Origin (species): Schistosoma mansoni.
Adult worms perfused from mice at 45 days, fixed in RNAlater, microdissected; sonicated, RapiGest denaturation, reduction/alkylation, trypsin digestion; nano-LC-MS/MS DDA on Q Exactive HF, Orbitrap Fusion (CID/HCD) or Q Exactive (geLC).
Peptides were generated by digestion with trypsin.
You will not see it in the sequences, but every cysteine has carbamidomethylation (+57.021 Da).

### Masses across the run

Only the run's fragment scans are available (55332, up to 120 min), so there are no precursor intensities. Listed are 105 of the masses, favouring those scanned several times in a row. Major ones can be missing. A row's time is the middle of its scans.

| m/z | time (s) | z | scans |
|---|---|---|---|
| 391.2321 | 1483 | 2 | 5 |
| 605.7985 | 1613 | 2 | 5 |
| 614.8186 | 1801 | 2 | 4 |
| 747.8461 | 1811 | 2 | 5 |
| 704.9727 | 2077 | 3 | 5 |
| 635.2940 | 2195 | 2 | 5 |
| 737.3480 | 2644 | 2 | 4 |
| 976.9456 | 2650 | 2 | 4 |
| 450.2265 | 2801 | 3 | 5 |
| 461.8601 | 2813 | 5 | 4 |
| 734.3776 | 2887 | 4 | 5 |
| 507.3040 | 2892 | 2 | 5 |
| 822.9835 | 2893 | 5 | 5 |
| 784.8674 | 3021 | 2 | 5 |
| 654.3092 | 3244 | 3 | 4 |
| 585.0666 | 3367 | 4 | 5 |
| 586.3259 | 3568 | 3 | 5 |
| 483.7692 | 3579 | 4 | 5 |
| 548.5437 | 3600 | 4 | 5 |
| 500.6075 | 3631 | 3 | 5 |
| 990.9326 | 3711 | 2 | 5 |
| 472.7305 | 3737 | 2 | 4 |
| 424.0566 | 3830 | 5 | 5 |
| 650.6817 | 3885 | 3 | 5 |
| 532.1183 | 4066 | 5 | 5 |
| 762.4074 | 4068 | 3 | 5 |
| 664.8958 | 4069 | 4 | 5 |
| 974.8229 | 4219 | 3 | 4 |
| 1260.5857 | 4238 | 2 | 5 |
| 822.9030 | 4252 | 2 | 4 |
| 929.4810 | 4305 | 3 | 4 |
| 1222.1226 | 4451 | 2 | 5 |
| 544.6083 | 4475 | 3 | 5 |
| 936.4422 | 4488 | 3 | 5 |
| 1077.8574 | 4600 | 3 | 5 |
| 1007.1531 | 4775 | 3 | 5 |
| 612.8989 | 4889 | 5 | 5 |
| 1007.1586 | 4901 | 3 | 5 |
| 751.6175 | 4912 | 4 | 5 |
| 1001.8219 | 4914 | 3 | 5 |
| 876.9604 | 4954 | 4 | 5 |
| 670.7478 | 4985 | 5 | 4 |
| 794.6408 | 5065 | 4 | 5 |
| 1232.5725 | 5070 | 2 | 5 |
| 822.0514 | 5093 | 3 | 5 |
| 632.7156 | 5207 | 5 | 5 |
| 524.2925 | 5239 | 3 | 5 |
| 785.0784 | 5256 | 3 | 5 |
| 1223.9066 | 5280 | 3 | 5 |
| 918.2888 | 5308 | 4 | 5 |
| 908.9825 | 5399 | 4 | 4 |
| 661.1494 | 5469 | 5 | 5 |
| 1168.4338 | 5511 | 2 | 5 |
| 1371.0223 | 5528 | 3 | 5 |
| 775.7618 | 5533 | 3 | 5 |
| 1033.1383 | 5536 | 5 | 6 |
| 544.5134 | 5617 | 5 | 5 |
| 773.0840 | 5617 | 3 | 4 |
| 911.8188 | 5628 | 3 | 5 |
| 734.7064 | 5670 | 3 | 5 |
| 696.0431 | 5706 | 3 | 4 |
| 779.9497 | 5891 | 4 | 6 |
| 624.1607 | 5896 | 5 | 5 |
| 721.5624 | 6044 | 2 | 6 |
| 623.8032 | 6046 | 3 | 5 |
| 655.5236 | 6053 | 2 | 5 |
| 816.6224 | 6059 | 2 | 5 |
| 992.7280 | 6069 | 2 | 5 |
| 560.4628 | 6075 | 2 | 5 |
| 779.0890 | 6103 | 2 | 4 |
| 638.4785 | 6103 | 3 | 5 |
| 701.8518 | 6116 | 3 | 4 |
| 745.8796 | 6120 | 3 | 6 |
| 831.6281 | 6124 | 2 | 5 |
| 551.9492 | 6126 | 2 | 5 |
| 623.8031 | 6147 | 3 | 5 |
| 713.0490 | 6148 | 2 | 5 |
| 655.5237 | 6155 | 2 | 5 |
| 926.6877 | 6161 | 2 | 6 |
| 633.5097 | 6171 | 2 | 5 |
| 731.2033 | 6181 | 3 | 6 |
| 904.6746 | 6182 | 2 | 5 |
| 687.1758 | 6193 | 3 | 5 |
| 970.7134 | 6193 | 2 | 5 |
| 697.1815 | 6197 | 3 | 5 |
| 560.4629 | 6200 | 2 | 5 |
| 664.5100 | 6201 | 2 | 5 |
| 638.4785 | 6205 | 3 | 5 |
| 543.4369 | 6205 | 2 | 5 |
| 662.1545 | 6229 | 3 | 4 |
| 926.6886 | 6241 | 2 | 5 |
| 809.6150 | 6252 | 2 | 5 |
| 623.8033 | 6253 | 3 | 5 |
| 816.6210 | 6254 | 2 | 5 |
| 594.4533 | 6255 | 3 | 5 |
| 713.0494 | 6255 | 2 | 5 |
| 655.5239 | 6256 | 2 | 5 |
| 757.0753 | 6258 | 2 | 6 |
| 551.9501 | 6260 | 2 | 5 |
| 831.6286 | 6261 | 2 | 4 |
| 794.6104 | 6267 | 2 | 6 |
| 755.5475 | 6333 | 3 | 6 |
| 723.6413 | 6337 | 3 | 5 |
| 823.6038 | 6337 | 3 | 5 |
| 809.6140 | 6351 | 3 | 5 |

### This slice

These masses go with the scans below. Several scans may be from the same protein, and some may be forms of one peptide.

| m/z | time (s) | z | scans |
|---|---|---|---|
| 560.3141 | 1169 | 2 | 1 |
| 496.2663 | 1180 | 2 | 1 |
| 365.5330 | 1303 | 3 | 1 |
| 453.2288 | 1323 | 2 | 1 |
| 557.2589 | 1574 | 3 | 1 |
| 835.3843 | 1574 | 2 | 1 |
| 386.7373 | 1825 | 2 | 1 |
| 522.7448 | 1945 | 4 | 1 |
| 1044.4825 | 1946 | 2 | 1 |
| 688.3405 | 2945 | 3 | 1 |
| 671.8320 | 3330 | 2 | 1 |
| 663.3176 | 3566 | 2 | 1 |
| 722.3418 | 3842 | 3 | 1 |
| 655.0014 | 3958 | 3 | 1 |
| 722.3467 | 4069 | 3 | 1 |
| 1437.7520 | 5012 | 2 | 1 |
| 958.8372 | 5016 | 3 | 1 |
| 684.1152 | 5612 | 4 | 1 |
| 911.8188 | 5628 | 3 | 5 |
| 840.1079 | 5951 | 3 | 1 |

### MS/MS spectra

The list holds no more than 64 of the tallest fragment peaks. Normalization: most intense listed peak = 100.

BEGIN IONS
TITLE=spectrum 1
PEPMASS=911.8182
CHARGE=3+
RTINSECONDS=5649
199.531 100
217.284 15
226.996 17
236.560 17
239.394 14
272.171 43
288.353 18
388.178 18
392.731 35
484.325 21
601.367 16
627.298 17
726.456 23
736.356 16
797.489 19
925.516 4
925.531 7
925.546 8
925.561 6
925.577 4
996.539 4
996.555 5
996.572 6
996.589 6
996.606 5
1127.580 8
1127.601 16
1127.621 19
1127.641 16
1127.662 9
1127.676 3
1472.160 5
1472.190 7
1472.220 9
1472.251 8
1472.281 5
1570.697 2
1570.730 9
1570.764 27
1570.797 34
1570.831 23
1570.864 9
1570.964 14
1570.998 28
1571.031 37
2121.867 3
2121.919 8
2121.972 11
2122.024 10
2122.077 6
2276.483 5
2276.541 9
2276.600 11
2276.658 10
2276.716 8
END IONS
What each peak is:
y2: 272.17
y4: 484.33
y6: 726.46
y7: 797.49
y8: 925.55
y9: 996.59
y10: 1127.62
Possible peptides:
1. SKSVNSAVQQMVYLAMAQALEVIPR [strong, 90%]
Source protein: T-complex protein 1 subunit gamma (A0A3Q0KEY1)

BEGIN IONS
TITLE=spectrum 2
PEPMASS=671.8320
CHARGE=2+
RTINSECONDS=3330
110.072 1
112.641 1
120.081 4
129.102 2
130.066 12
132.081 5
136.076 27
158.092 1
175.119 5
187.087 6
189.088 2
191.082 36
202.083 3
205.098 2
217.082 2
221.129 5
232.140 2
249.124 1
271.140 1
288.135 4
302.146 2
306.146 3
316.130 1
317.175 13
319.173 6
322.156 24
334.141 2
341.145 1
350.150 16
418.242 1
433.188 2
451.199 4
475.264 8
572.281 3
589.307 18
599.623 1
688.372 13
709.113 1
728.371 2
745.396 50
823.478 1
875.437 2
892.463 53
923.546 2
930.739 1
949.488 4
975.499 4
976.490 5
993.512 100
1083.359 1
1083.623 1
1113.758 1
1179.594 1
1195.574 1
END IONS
What each peak is:
imm. F: 120.08
imm. Y: 136.08
y1-NH3: 158.09
y1: 175.12
FG internal: 205.10
TF-CO internal: 221.13
y2: 232.14
TF internal: 249.12
GVN internal: 271.14
WT internal: 288.14
y3-NH3: 302.15
TFG internal: 306.15
y3: 319.17
a2: 322.16
b2: 350.15
y4: 418.24
b3-H2O: 433.19
b3: 451.20
y5: 475.26
y6-NH3: 572.28
y6: 589.31
y7: 688.37
y8-NH3: 728.37
y8: 745.40
y9-NH3: 875.44
y9: 892.46
y10-H2O: 975.50
y10-NH3: 976.49
y10: 993.51
y11: 1179.59
Possible peptides:
1. YWTFGVNGVSGR [very strong, 99%]
Source protein: T-complex protein 1 subunit gamma (A0A3Q0KEY1)

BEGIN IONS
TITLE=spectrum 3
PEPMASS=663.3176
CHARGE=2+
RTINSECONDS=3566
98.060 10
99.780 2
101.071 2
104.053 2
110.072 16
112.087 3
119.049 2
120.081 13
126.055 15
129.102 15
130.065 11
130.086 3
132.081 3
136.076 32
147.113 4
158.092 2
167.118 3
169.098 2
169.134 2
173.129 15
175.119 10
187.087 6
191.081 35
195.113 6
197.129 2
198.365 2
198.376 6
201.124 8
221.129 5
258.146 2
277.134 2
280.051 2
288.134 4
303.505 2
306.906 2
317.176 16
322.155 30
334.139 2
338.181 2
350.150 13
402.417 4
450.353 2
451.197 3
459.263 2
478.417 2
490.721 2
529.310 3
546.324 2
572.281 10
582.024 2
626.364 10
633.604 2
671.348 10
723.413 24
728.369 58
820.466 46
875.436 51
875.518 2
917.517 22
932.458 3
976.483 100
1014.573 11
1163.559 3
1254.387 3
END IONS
Against scan 2, the neutral mass is about 17.03 Da lighter. Shared peaks include that scan's b2, b3 and y1. Shifted by that mass: scan 2's y6 to 572.28, y7 to 671.35, y8 to 728.37, y9 to 875.44, y10 to 976.48.
What each peak is:
imm. R-NH3: 112.09
imm. F: 120.08
imm. Y: 136.08
y1-NH3: 158.09
y1: 175.12
WT internal: 288.13
a2: 322.16
b2: 350.15
b3: 451.20
y6: 572.28
y7: 671.35
y8: 728.37
y9: 875.44
y10: 976.48
Possible peptides:
1. YWTFGVN[-17.0265]GVSGR [moderate, 65%]
Source protein: T-complex protein 1 subunit gamma (A0A3Q0KEY1), if the peptide is right

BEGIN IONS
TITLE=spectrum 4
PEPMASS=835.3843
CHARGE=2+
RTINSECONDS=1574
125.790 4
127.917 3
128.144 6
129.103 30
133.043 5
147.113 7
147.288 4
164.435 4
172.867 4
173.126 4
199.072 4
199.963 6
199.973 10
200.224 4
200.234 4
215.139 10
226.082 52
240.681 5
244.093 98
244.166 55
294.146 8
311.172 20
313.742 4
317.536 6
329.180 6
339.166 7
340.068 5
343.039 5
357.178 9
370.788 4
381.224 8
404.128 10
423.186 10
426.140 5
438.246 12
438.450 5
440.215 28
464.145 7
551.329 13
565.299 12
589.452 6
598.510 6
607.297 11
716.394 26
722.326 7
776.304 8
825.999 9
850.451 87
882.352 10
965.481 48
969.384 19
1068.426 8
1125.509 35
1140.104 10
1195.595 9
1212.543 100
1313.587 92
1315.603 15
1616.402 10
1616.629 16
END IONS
What each peak is:
y1-H2O: 129.10
imm. C(cam): 133.04
y1: 147.11
IT internal: 215.14
b2-H2O: 226.08
b2: 244.09
y2: 244.17
a3: 329.18
b3-H2O: 339.17
b3: 357.18
y3: 381.22
y4: 438.25
b4-H2O: 440.22
TSCD internal: 464.15
y5: 551.33
y10: 850.45
y11: 965.48
y12: 1125.51
y13: 1212.54
y14: 1313.59
Possible peptides:
1. ENITSCDGGGGALGHPK [very strong, 99%]
Source protein: Zinc finger CHCC-type domain-containing protein (A0A5K4F6T6)

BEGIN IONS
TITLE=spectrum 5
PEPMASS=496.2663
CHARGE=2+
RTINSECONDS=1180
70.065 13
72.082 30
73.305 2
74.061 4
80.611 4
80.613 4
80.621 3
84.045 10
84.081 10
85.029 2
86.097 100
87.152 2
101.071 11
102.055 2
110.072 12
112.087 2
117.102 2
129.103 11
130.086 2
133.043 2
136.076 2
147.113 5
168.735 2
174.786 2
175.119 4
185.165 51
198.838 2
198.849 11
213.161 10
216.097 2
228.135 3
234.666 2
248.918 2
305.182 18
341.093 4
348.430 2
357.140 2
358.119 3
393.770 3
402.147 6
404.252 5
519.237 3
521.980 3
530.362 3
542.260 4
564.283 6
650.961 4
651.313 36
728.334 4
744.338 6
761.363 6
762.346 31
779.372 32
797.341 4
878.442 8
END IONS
What each peak is:
imm. V: 72.08
imm. T: 74.06
imm. Q-NH3: 84.05
imm. K-NH3: 84.08
imm. L/I: 86.10
imm. Q: 101.07
y1-H2O: 129.10
y1-NH3: 130.09
imm. C(cam): 133.04
y1: 147.11
a2: 185.17
b2: 213.16
QS internal: 216.10
VQ internal: 228.14
y3: 305.18
y4: 404.25
y5: 564.28
y6: 651.31
y7-H2O: 761.36
y7-NH3: 762.35
y7: 779.37
y8: 878.44
Possible peptides:
1. IVQSCVGTK [very strong, 99%]
Source protein: T-complex protein 1 subunit gamma (A0A3Q0KEY1)

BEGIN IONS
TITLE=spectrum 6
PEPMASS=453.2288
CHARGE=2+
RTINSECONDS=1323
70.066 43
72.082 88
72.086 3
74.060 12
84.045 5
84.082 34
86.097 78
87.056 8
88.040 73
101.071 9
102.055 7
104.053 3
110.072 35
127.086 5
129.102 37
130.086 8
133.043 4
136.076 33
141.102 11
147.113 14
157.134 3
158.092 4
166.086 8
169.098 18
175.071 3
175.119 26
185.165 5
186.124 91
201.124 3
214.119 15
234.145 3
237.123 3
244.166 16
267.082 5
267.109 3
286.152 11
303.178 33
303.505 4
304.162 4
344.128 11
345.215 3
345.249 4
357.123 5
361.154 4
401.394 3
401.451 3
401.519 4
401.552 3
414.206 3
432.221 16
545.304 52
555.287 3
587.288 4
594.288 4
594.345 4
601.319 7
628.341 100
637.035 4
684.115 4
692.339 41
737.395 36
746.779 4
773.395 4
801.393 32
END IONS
What each peak is:
imm. V: 72.08
imm. E-H2O: 84.05
imm. L/I: 86.10
a1: 87.06
imm. Q: 101.07
imm. E: 102.06
imm. M: 104.05
y1-NH3: 158.09
y1: 175.12
a2: 186.12
b2: 214.12
y2-NH3: 286.15
y2: 303.18
b3-NH3: 344.13
b3: 361.15
y3-H2O: 414.21
y3: 432.22
y4: 545.30
y5-CH4SO: 628.34
y5: 692.34
y6-H2O: 773.40
Possible peptides:
1. NVM[+15.9949]LEQR [very strong, 99%]
Source protein: T-complex protein 1 subunit gamma (A0A3Q0KEY1)

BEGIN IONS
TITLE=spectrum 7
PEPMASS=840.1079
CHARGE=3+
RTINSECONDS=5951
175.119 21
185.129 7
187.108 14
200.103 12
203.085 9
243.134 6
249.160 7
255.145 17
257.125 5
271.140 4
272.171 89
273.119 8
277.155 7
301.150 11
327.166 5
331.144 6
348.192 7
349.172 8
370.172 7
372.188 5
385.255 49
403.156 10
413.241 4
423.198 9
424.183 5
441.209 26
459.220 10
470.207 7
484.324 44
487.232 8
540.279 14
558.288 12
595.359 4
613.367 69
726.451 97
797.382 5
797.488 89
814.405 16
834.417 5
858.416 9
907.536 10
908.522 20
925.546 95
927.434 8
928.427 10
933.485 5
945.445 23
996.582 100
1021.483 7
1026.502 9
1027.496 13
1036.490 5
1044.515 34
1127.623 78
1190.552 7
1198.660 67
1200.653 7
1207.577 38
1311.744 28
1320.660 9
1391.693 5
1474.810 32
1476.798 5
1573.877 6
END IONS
Against scan 1, the neutral mass is about 215.13 Da lighter. Shared peaks include that scan's y2, y4, y6, y7, y8, y9 and y10.
What each peak is:
y1: 175.12
LA internal: 185.13
b2: 187.11
AQ internal: 200.10
AM internal: 203.09
LE internal: 243.13
YL-CO internal: 249.16
y2-NH3: 255.15
QQ internal: 257.13
AQA internal: 271.14
y2: 272.17
NSA internal: 273.12
YL internal: 277.16
b3: 301.15
MAQ internal: 331.14
YLA internal: 348.19
b4-H2O: 370.17
VNSA internal: 372.19
y3: 385.26
ALEV internal: 413.24
b5-H2O: 441.21
b5: 459.22
y4: 484.32
VQQM internal: 487.23
b6-H2O: 540.28
b6: 558.29
y5-H2O: 595.36
y5: 613.37
y6: 726.45
b8-NH3: 797.38
y7: 797.49
b8: 814.41
y8-H2O: 907.54
y8-NH3: 908.52
y8: 925.55
b9-H2O: 927.43
b9-NH3: 928.43
b9: 945.45
y9: 996.58
b10-H2O: 1026.50
b10-NH3: 1027.50
b10: 1044.52
y10: 1127.62
b11-NH3: 1190.55
y11: 1198.66
b11: 1207.58
y12: 1311.74
b12: 1320.66
b13: 1391.69
y13: 1474.81
y14: 1573.88
Possible peptides:
1. SVNSAVQQMVYLAMAQALEVIPR [very strong, 99%]
Source protein: T-complex protein 1 subunit gamma (A0A3Q0KEY1)

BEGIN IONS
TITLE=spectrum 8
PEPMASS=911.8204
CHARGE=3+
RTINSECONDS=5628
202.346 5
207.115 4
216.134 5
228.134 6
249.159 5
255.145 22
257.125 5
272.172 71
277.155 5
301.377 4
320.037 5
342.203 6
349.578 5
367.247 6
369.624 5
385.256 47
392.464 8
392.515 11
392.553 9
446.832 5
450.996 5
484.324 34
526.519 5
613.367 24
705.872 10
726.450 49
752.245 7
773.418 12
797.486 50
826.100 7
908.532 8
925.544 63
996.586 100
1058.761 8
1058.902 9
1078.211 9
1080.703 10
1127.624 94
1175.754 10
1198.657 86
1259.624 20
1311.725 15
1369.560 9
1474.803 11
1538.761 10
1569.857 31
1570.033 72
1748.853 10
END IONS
Same precursor as scan 1 and at about the same time. Shared peaks include scan 1's y2, y4, y6, y7, y8, y9 and y10.
What each peak is:
b2: 216.13
VQ internal: 228.13
YL-CO internal: 249.16
y2-NH3: 255.15
QQ internal: 257.13
y2: 272.17
YL internal: 277.16
LEV internal: 342.20
y3-H2O: 367.25
y3: 385.26
y4: 484.32
y5: 613.37
y6: 726.45
b8: 773.42
y7: 797.49
y8: 925.54
y9: 996.59
y10: 1127.62
y11: 1198.66
y13: 1474.80
Possible peptides:
1. SKSVNSAVQQMVYLAMAQALEVIPR [very strong, 99%]
Source protein: T-complex protein 1 subunit gamma (A0A3Q0KEY1)

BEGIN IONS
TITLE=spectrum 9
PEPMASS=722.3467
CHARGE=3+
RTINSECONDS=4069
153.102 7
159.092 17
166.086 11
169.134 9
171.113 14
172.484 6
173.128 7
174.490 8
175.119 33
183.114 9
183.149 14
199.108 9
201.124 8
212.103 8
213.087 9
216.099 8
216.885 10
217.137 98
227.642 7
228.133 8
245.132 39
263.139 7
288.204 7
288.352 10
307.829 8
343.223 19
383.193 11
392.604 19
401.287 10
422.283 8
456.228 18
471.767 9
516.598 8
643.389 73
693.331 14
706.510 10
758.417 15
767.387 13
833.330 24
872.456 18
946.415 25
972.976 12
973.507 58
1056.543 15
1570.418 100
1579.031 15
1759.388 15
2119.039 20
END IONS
What each peak is:
GI internal: 171.11
y1: 175.12
DP internal: 213.09
TN internal: 216.10
a2: 217.14
GGI internal: 228.13
b2: 245.13
y2: 288.20
y3: 401.29
PMGGI internal: 456.23
y6: 643.39
y7: 758.42
b8: 833.33
y8: 872.46
b9: 946.42
y9: 973.51
y10-CH4SO: 1056.54
Possible peptides:
1. MLMDPMGGIVM[+15.9949]TNDGNAILR [very strong, 99%]
Source protein: T-complex protein 1 subunit gamma (A0A3Q0KEY1)

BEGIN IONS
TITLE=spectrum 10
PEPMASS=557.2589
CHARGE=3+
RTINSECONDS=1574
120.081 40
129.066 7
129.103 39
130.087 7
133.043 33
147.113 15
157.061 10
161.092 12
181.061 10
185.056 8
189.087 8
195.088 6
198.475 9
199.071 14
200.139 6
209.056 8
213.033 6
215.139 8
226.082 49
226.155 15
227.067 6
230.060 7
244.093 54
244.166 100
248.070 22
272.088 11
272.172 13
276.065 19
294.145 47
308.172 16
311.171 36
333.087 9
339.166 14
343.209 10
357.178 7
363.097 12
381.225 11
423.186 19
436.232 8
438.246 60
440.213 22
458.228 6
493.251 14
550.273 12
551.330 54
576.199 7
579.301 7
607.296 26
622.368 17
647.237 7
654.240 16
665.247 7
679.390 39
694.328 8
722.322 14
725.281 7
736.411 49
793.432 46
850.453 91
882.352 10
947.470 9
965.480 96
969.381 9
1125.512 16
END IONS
The same neutral mass as scan 4, at another charge and at about the same time. The peaks in common include that scan's y1, y2, y3, y4, y5, y10, y11 and y12.
What each peak is:
GA internal: 129.07
y1-H2O: 129.10
y1-NH3: 130.09
imm. C(cam): 133.04
y1: 147.11
TS-CO internal: 161.09
TS internal: 189.09
GH internal: 195.09
IT internal: 215.14
b2-H2O: 226.08
y2-H2O: 226.16
b2-NH3: 227.07
SC-H2O internal: 230.06
b2: 244.09
y2: 244.17
SC internal: 248.07
CD internal: 276.07
LGH internal: 308.17
CDG internal: 333.09
b3-H2O: 339.17
b3: 357.18
SCD internal: 363.10
y3: 381.23
y4: 438.25
b4-H2O: 440.21
b4: 458.23
y5: 551.33
y6: 622.37
y7: 679.39
y8: 736.41
y9: 793.43
y10: 850.45
y11-H2O: 947.47
y11: 965.48
y12: 1125.51
Possible peptides:
1. ENITSCDGGGGALGHPK [very strong, 99%]
Source protein: Zinc finger CHCC-type domain-containing protein (A0A5K4F6T6)

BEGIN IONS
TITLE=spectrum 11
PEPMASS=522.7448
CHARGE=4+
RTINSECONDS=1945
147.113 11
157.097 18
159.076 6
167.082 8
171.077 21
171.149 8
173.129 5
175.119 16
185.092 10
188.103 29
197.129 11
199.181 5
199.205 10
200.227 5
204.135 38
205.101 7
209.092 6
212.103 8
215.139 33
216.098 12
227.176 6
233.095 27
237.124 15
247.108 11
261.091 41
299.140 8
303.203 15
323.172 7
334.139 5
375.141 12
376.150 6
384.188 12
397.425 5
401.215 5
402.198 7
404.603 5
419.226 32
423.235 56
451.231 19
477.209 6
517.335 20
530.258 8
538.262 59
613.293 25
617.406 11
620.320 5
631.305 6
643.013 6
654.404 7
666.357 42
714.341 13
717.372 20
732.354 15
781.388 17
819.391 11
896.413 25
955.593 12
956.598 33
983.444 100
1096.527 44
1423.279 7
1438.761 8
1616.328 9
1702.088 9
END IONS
What each peak is:
y1: 175.12
SQ-CO internal: 188.10
TM-CO internal: 205.10
SQ internal: 216.10
TM internal: 233.10
ME internal: 261.09
b4-H2O: 384.19
b4: 402.20
y3: 423.24
b5: 530.26
y4: 538.26
y10 2+: 613.29
b6: 631.31
y5: 666.36
b7-H2O: 714.34
b7: 732.35
y6: 781.39
y7: 896.41
y8: 983.44
y9: 1096.53
Possible peptides:
1. KGESQTTMELSDDKDFTR [very strong, 99%]
Source protein: T-complex protein 1 subunit gamma (A0A3Q0KEY1)

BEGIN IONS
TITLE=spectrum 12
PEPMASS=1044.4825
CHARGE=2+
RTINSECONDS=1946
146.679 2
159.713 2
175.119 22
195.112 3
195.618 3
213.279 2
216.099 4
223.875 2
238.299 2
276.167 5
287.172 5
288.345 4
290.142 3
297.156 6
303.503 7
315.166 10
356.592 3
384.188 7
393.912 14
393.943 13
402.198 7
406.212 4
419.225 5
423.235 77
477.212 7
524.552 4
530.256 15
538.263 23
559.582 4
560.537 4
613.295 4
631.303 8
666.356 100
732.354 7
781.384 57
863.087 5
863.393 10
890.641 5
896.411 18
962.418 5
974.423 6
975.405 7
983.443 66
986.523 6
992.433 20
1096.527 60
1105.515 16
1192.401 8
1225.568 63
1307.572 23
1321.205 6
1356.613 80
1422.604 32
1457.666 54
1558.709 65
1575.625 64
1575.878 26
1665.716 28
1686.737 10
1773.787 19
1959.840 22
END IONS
The same neutral mass as scan 11, at another charge and at about the same time. Shared peaks include that scan's y3, y4, y5, y6, y7, y8, y9 and y10 2+.
What each peak is:
y1: 175.12
SQ internal: 216.10
y2: 276.17
a3: 287.17
b3-H2O: 297.16
b3: 315.17
b4-H2O: 384.19
b4: 402.20
y3-NH3: 406.21
y3: 423.24
b5: 530.26
y4: 538.26
y10 2+: 613.30
b6: 631.30
y5: 666.36
b7: 732.35
y6: 781.38
b8: 863.39
y7: 896.41
b9-H2O: 974.42
b9-NH3: 975.41
y8: 983.44
b9: 992.43
y9: 1096.53
b10: 1105.52
y10: 1225.57
b12: 1307.57
y11: 1356.61
b13: 1422.60
y12: 1457.67
y13: 1558.71
b15: 1665.72
y15: 1773.79
y17: 1959.84
Possible peptides:
1. KGESQTTMELSDDKDFTR [very strong, 99%]
Source protein: T-complex protein 1 subunit gamma (A0A3Q0KEY1)

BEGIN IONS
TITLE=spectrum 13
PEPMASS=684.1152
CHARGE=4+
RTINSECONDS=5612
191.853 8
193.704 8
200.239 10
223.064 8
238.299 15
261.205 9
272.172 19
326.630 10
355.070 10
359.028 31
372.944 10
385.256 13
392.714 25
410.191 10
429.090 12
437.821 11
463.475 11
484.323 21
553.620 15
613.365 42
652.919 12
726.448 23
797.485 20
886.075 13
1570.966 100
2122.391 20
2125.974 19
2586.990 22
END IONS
Same neutral mass as scan 1, in a different charge state. Recurring here: scan 1's y2, y4, y6 and y7.
What each peak is:
y2: 272.17
y3: 385.26
y4: 484.32
y5: 613.37
y6: 726.45
y7: 797.49
Possible peptides:
1. SKSVNSAVQQMVYLAMAQALEVIPR [strong, 90%]
Source protein: T-complex protein 1 subunit gamma (A0A3Q0KEY1)

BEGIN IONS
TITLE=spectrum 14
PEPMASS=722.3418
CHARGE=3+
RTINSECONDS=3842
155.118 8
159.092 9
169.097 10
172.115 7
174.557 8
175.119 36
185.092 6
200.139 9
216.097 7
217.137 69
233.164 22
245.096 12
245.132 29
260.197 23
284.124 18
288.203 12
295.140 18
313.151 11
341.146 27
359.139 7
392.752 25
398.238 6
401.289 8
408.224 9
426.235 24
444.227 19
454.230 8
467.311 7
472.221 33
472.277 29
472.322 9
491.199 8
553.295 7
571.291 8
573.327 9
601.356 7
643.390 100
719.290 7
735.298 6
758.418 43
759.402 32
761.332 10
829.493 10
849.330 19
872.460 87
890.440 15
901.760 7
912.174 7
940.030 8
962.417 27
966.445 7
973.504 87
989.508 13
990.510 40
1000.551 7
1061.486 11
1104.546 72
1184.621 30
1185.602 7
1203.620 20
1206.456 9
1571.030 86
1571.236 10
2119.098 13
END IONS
Same precursor as scan 9, but 4 min earlier. A modification may sit on another residue here, which would move the fragments between the two sites. Shared peaks include scan 9's b2, y1, y2, y3, y6, y7, y8 and y9.
What each peak is:
y1: 175.12
TN internal: 216.10
a2: 217.14
PM[+15.9949] internal: 245.10
b2: 245.13
y2: 288.20
PM[+15.9949]GG internal: 359.14
y3: 401.29
PM[+15.9949]GGI internal: 472.22
y4: 472.32
b4: 491.20
PM[+15.9949]GGIV internal: 571.29
y6: 643.39
y7: 758.42
b8: 849.33
y8: 872.46
b9: 962.42
y9: 973.50
b10: 1061.49
y10: 1104.55
y11-H2O: 1185.60
y11: 1203.62
Possible peptides:
1. MLMDPM[+15.9949]GGIVMTNDGNAILR [strong, 85%]
Source protein: T-complex protein 1 subunit gamma (A0A3Q0KEY1)

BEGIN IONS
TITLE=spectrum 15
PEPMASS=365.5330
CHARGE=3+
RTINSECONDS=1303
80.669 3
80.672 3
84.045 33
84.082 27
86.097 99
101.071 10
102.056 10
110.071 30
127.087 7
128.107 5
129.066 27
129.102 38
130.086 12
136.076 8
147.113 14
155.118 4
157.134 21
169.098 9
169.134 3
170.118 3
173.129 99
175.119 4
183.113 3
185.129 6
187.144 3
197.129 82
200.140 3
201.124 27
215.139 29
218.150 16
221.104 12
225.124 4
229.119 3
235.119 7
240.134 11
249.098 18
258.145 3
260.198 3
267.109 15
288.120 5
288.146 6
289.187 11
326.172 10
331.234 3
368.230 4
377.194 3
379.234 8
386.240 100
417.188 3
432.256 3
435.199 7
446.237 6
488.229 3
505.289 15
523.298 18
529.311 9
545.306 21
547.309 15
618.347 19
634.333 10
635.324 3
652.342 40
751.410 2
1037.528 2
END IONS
What each peak is:
imm. E-H2O: 84.05
imm. K-NH3: 84.08
imm. L/I: 86.10
a1: 102.06
imm. H: 110.07
y1-H2O: 129.10
y1-NH3: 130.09
y1: 147.11
PA internal: 169.10
y2-H2O: 200.14
y2-NH3: 201.12
a2: 215.14
y2: 218.15
b2-H2O: 225.12
VE internal: 229.12
HP internal: 235.12
PAA internal: 240.13
EH-H2O internal: 249.10
EH internal: 267.11
y3: 289.19
b3-H2O: 326.17
y4-H2O: 368.23
HPAA internal: 377.19
y4: 386.24
EHPA internal: 435.20
y5: 523.30
y6-H2O: 634.33
y6: 652.34
y7: 751.41
Possible peptides:
1. EITVEHPAAK [very strong, 99%]
Source protein: T-complex protein 1 subunit gamma (A0A3Q0KEY1)

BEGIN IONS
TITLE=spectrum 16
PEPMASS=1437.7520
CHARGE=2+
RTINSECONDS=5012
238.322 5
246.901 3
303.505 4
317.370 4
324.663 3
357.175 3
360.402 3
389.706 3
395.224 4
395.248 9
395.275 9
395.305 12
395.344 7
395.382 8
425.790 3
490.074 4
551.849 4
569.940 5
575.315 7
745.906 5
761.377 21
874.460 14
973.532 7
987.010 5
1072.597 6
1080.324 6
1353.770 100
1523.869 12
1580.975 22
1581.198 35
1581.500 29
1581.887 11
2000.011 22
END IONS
What each peak is:
LDQ internal: 357.18
y5: 575.32
y7: 761.38
b7: 874.46
y9: 973.53
y10: 1072.60
y13: 1353.77
y15: 1523.87
Possible peptides:
1. LLDQLQYCESTGIPLAVVLGESELAR [strong, 90%]
Source protein: histidine--tRNA ligase (A0A3Q0KDC5)

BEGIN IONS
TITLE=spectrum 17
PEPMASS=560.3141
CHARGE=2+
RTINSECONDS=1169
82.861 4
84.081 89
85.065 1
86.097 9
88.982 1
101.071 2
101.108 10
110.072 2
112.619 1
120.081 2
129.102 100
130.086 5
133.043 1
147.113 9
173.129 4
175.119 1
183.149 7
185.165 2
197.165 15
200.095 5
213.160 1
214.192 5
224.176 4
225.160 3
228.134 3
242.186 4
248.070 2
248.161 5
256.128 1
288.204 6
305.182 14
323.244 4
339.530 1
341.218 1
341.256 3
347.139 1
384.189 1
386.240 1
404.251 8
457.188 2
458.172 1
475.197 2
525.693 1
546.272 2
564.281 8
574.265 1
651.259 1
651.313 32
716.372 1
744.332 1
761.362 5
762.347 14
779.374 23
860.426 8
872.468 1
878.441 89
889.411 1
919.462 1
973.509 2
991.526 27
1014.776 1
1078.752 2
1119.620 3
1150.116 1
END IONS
Relative to scan 5, the neutral mass is about 128.10 Da heavier. Shared peaks include that scan's y1, y3, y4, y5, y6, y7 and y8. Moved by the same mass: that scan's b2 to 341.26 (b3 here).
What each peak is:
imm. K-NH3: 84.08
imm. L/I: 86.10
imm. Q: 101.07
a1: 101.11
y1-H2O: 129.10
y1-NH3: 130.09
imm. C(cam): 133.04
y1: 147.11
IV-CO internal: 185.17
IV internal: 213.16
a2: 214.19
b2-H2O: 224.18
b2-NH3: 225.16
VQ internal: 228.13
b2: 242.19
SC internal: 248.07
y2: 248.16
y3: 305.18
b3-H2O: 323.24
IVQ internal: 341.22
b3: 341.26
SCV internal: 347.14
y4-H2O: 386.24
y4: 404.25
VQSC internal: 475.20
y5-H2O: 546.27
y5: 564.28
y6: 651.31
b6: 716.37
y7-H2O: 761.36
y7-NH3: 762.35
y7: 779.37
y8-H2O: 860.43
b8: 872.47
y8: 878.44
b9: 973.51
y9: 991.53
p: 1119.62
Possible peptides:
1. KIVQSCVGTK [very strong, 99%]
Source protein: T-complex protein 1 subunit gamma (A0A3Q0KEY1)

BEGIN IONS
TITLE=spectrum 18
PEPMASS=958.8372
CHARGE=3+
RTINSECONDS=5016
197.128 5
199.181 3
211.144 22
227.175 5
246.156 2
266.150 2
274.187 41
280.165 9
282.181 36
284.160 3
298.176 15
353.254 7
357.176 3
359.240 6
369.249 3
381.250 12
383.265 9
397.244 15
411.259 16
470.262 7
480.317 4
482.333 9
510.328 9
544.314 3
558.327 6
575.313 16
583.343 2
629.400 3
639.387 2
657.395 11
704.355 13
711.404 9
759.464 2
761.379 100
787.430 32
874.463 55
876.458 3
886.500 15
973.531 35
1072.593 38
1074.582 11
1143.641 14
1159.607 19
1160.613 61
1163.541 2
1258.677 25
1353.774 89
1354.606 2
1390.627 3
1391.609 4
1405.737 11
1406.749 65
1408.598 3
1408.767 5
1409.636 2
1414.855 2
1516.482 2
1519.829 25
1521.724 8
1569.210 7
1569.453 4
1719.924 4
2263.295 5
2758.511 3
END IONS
The same neutral mass as scan 16, in a different charge state and at about the same time. Shared peaks include scan 16's b7, y5, y7, y9, y10 and y13.
What each peak is:
a2: 199.18
IP internal: 211.14
b2: 227.18
y2: 246.16
PLA internal: 282.18
LDQ internal: 357.18
y3: 359.24
VVLG internal: 369.25
GIPL internal: 381.25
LAVV internal: 383.27
b4: 470.26
PLAVV internal: 480.32
y5: 575.31
b5: 583.34
y6: 704.36
b6: 711.40
y7: 761.38
b7: 874.46
y9: 973.53
y10: 1072.59
y11: 1143.64
b9: 1163.54
y13: 1353.77
b12-H2O: 1390.63
b12-NH3: 1391.61
b13: 1521.72
Possible peptides:
1. LLDQLQYCESTGIPLAVVLGESELAR [very strong, 99%]
Source protein: histidine--tRNA ligase (A0A3Q0KDC5)
Likely co-fragmented peptide: VPSLIFVSWVPSTLDVR (2+), giving b2 197.13, y2 274.19, b3 284.16, b4 397.24, b5 510.33, b6 657.40, y7 787.43, y8 886.50, y10 1159.61, y11 1258.68

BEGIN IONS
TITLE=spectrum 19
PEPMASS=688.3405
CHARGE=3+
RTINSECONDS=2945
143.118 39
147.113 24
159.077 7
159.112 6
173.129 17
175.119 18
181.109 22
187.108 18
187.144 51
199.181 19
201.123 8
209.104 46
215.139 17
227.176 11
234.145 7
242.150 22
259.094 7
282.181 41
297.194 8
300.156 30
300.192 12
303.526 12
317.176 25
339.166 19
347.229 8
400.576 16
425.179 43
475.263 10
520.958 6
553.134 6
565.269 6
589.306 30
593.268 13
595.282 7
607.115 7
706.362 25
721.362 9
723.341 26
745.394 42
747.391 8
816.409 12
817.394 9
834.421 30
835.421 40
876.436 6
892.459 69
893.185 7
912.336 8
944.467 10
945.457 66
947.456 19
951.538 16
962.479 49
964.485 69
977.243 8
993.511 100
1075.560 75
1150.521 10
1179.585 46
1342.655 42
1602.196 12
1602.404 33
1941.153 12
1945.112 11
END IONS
Relative to scan 2, this peptide measures about 720.35 Da heavier. Shared peaks include scan 2's y1, y5, y6, y8, y9, y10 and y11.
What each peak is:
y1: 175.12
a2: 181.11
b2: 209.10
PAK internal: 297.19
b4: 425.18
y5: 475.26
a6: 565.27
y6: 589.31
b6: 593.27
b7: 721.36
y8: 745.39
y9: 892.46
y10: 993.51
y11: 1179.59
y12: 1342.66
Possible peptides:
1. HATDPAKYWTFGVNGVSGR [very strong, 99%]
Source protein: T-complex protein 1 subunit gamma (A0A3Q0KEY1)
Likely co-fragmented peptide: VSILQQTEELSK (2+), giving y1 147.11, b2 187.11, y2 234.15, b3 300.19, y3 347.23, y6 706.36, y7 834.42, y8 962.48, y9 1075.56

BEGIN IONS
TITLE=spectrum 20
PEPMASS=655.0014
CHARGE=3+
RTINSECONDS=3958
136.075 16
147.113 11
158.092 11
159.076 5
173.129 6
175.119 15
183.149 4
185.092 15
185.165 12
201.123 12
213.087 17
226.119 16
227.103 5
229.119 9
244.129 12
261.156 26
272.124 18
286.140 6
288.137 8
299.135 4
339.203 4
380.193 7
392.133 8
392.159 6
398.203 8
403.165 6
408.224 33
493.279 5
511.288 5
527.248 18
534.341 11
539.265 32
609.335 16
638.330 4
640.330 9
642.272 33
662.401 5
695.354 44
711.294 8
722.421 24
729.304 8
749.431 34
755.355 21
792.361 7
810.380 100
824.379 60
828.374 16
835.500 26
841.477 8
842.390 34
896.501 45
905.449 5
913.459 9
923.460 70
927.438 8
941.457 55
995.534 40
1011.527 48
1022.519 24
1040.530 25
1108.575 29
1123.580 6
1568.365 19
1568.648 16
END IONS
What each peak is:
y1: 147.11
a2: 183.15
VE internal: 229.12
y2-NH3: 244.13
y2: 261.16
DGV internal: 272.12
LDG internal: 286.14
GVM internal: 288.14
PGGS internal: 299.14
PGGSV internal: 398.20
DGVM internal: 403.17
y3: 408.22
b6-H2O: 493.28
b6: 511.29
PGGSVE internal: 527.25
y4: 539.27
y5: 638.33
b7: 640.33
y6: 695.35
b8: 755.36
y7: 810.38
b9-H2O: 824.38
b9: 842.39
y8-H2O: 905.45
a10: 913.46
y8: 923.46
b10: 941.46
b11: 1040.53
Possible peptides:
1. IPGGSVEDSVVLDGVMFNK [very strong, 99%]
Source protein: T-complex protein 1 subunit gamma (A0A3Q0KEY1)
Likely co-fragmented peptide: LSPDFSQFLVR (2+), giving y1 175.12, b2 201.12, y4 534.34, y5 662.40, y6 749.43, y7 896.50, y8 1011.53, y9 1108.58

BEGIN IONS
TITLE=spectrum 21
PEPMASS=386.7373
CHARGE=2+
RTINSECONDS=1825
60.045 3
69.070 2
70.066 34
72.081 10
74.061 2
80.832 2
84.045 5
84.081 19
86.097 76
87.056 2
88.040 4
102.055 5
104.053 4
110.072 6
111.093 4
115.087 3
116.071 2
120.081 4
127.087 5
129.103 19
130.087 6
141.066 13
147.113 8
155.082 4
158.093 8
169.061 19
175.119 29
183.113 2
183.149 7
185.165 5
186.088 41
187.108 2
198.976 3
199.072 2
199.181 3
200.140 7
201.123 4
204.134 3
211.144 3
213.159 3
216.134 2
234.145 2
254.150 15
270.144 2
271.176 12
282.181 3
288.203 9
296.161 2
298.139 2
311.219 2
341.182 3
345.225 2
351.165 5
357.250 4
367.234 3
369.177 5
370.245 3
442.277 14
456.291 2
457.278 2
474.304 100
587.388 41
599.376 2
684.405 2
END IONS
What each peak is:
imm. S: 60.05
imm. V: 72.08
imm. L/I: 86.10
imm. N: 87.06
a2: 158.09
b2-NH3: 169.06
y1: 175.12
IS-H2O internal: 183.11
VI-CO internal: 185.17
b2: 186.09
SV internal: 187.11
IS internal: 201.12
VI internal: 213.16
a3: 271.18
y2: 288.20
b4-NH3: 369.18
y3-NH3: 370.25
y4-H2O: 456.29
y4-NH3: 457.28
y4: 474.30
y5: 587.39
y6-NH3: 684.41
Possible peptides:
1. ANISVIR [strong, 95%]
Source protein: T-complex protein 1 subunit gamma (A0A3Q0KEY1)

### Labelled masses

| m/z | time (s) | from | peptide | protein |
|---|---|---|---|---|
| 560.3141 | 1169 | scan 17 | KIVQSCVGTK | T-complex protein 1 subunit gamma (A0A3Q0KEY1) |
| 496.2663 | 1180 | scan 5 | IVQSCVGTK | T-complex protein 1 subunit gamma (A0A3Q0KEY1) |
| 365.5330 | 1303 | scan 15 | EITVEHPAAK | T-complex protein 1 subunit gamma (A0A3Q0KEY1) |
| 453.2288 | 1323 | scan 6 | NVM[+15.9949]LEQR | T-complex protein 1 subunit gamma (A0A3Q0KEY1) |
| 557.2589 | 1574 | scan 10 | ENITSCDGGGGALGHPK | Zinc finger CHCC-type domain-containing protein (A0A5K4F6T6) |
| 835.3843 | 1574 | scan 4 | ENITSCDGGGGALGHPK | Zinc finger CHCC-type domain-containing protein (A0A5K4F6T6) |
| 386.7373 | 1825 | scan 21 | ANISVIR | T-complex protein 1 subunit gamma (A0A3Q0KEY1) |
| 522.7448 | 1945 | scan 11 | KGESQTTMELSDDKDFTR | T-complex protein 1 subunit gamma (A0A3Q0KEY1) |
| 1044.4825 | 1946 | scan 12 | KGESQTTMELSDDKDFTR | T-complex protein 1 subunit gamma (A0A3Q0KEY1) |
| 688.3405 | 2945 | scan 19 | HATDPAKYWTFGVNGVSGR | T-complex protein 1 subunit gamma (A0A3Q0KEY1) |
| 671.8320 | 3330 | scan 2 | YWTFGVNGVSGR | T-complex protein 1 subunit gamma (A0A3Q0KEY1) |
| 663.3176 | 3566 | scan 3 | YWTFGVN[-17.0265]GVSGR (uncertain) | T-complex protein 1 subunit gamma (A0A3Q0KEY1), if the peptide is right |
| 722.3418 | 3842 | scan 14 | MLMDPM[+15.9949]GGIVMTNDGNAILR | T-complex protein 1 subunit gamma (A0A3Q0KEY1) |
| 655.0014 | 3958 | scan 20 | IPGGSVEDSVVLDGVMFNK | T-complex protein 1 subunit gamma (A0A3Q0KEY1) |
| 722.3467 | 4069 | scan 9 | MLMDPMGGIVM[+15.9949]TNDGNAILR | T-complex protein 1 subunit gamma (A0A3Q0KEY1) |
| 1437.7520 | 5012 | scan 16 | LLDQLQYCESTGIPLAVVLGESELAR | histidine--tRNA ligase (A0A3Q0KDC5) |
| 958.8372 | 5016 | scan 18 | LLDQLQYCESTGIPLAVVLGESELAR | histidine--tRNA ligase (A0A3Q0KDC5) |
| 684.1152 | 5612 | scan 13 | SKSVNSAVQQMVYLAMAQALEVIPR | T-complex protein 1 subunit gamma (A0A3Q0KEY1) |
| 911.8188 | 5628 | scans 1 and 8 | SKSVNSAVQQMVYLAMAQALEVIPR | T-complex protein 1 subunit gamma (A0A3Q0KEY1) |
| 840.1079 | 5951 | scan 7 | SVNSAVQQMVYLAMAQALEVIPR | T-complex protein 1 subunit gamma (A0A3Q0KEY1) |

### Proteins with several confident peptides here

- Scans 1, 2, 5, 6, 7, 8, 9, 11, 12, 13, 14, 15, 17, 19, 20 and 21: 12 peptides of T-complex protein 1 subunit gamma (A0A3Q0KEY1). These scans cover residues 49-78, 155-164, 208-226, 253-270, 311-317, 404-410, 430-454 and 475-493 of its 548 residues. Scan 3 may belong here too.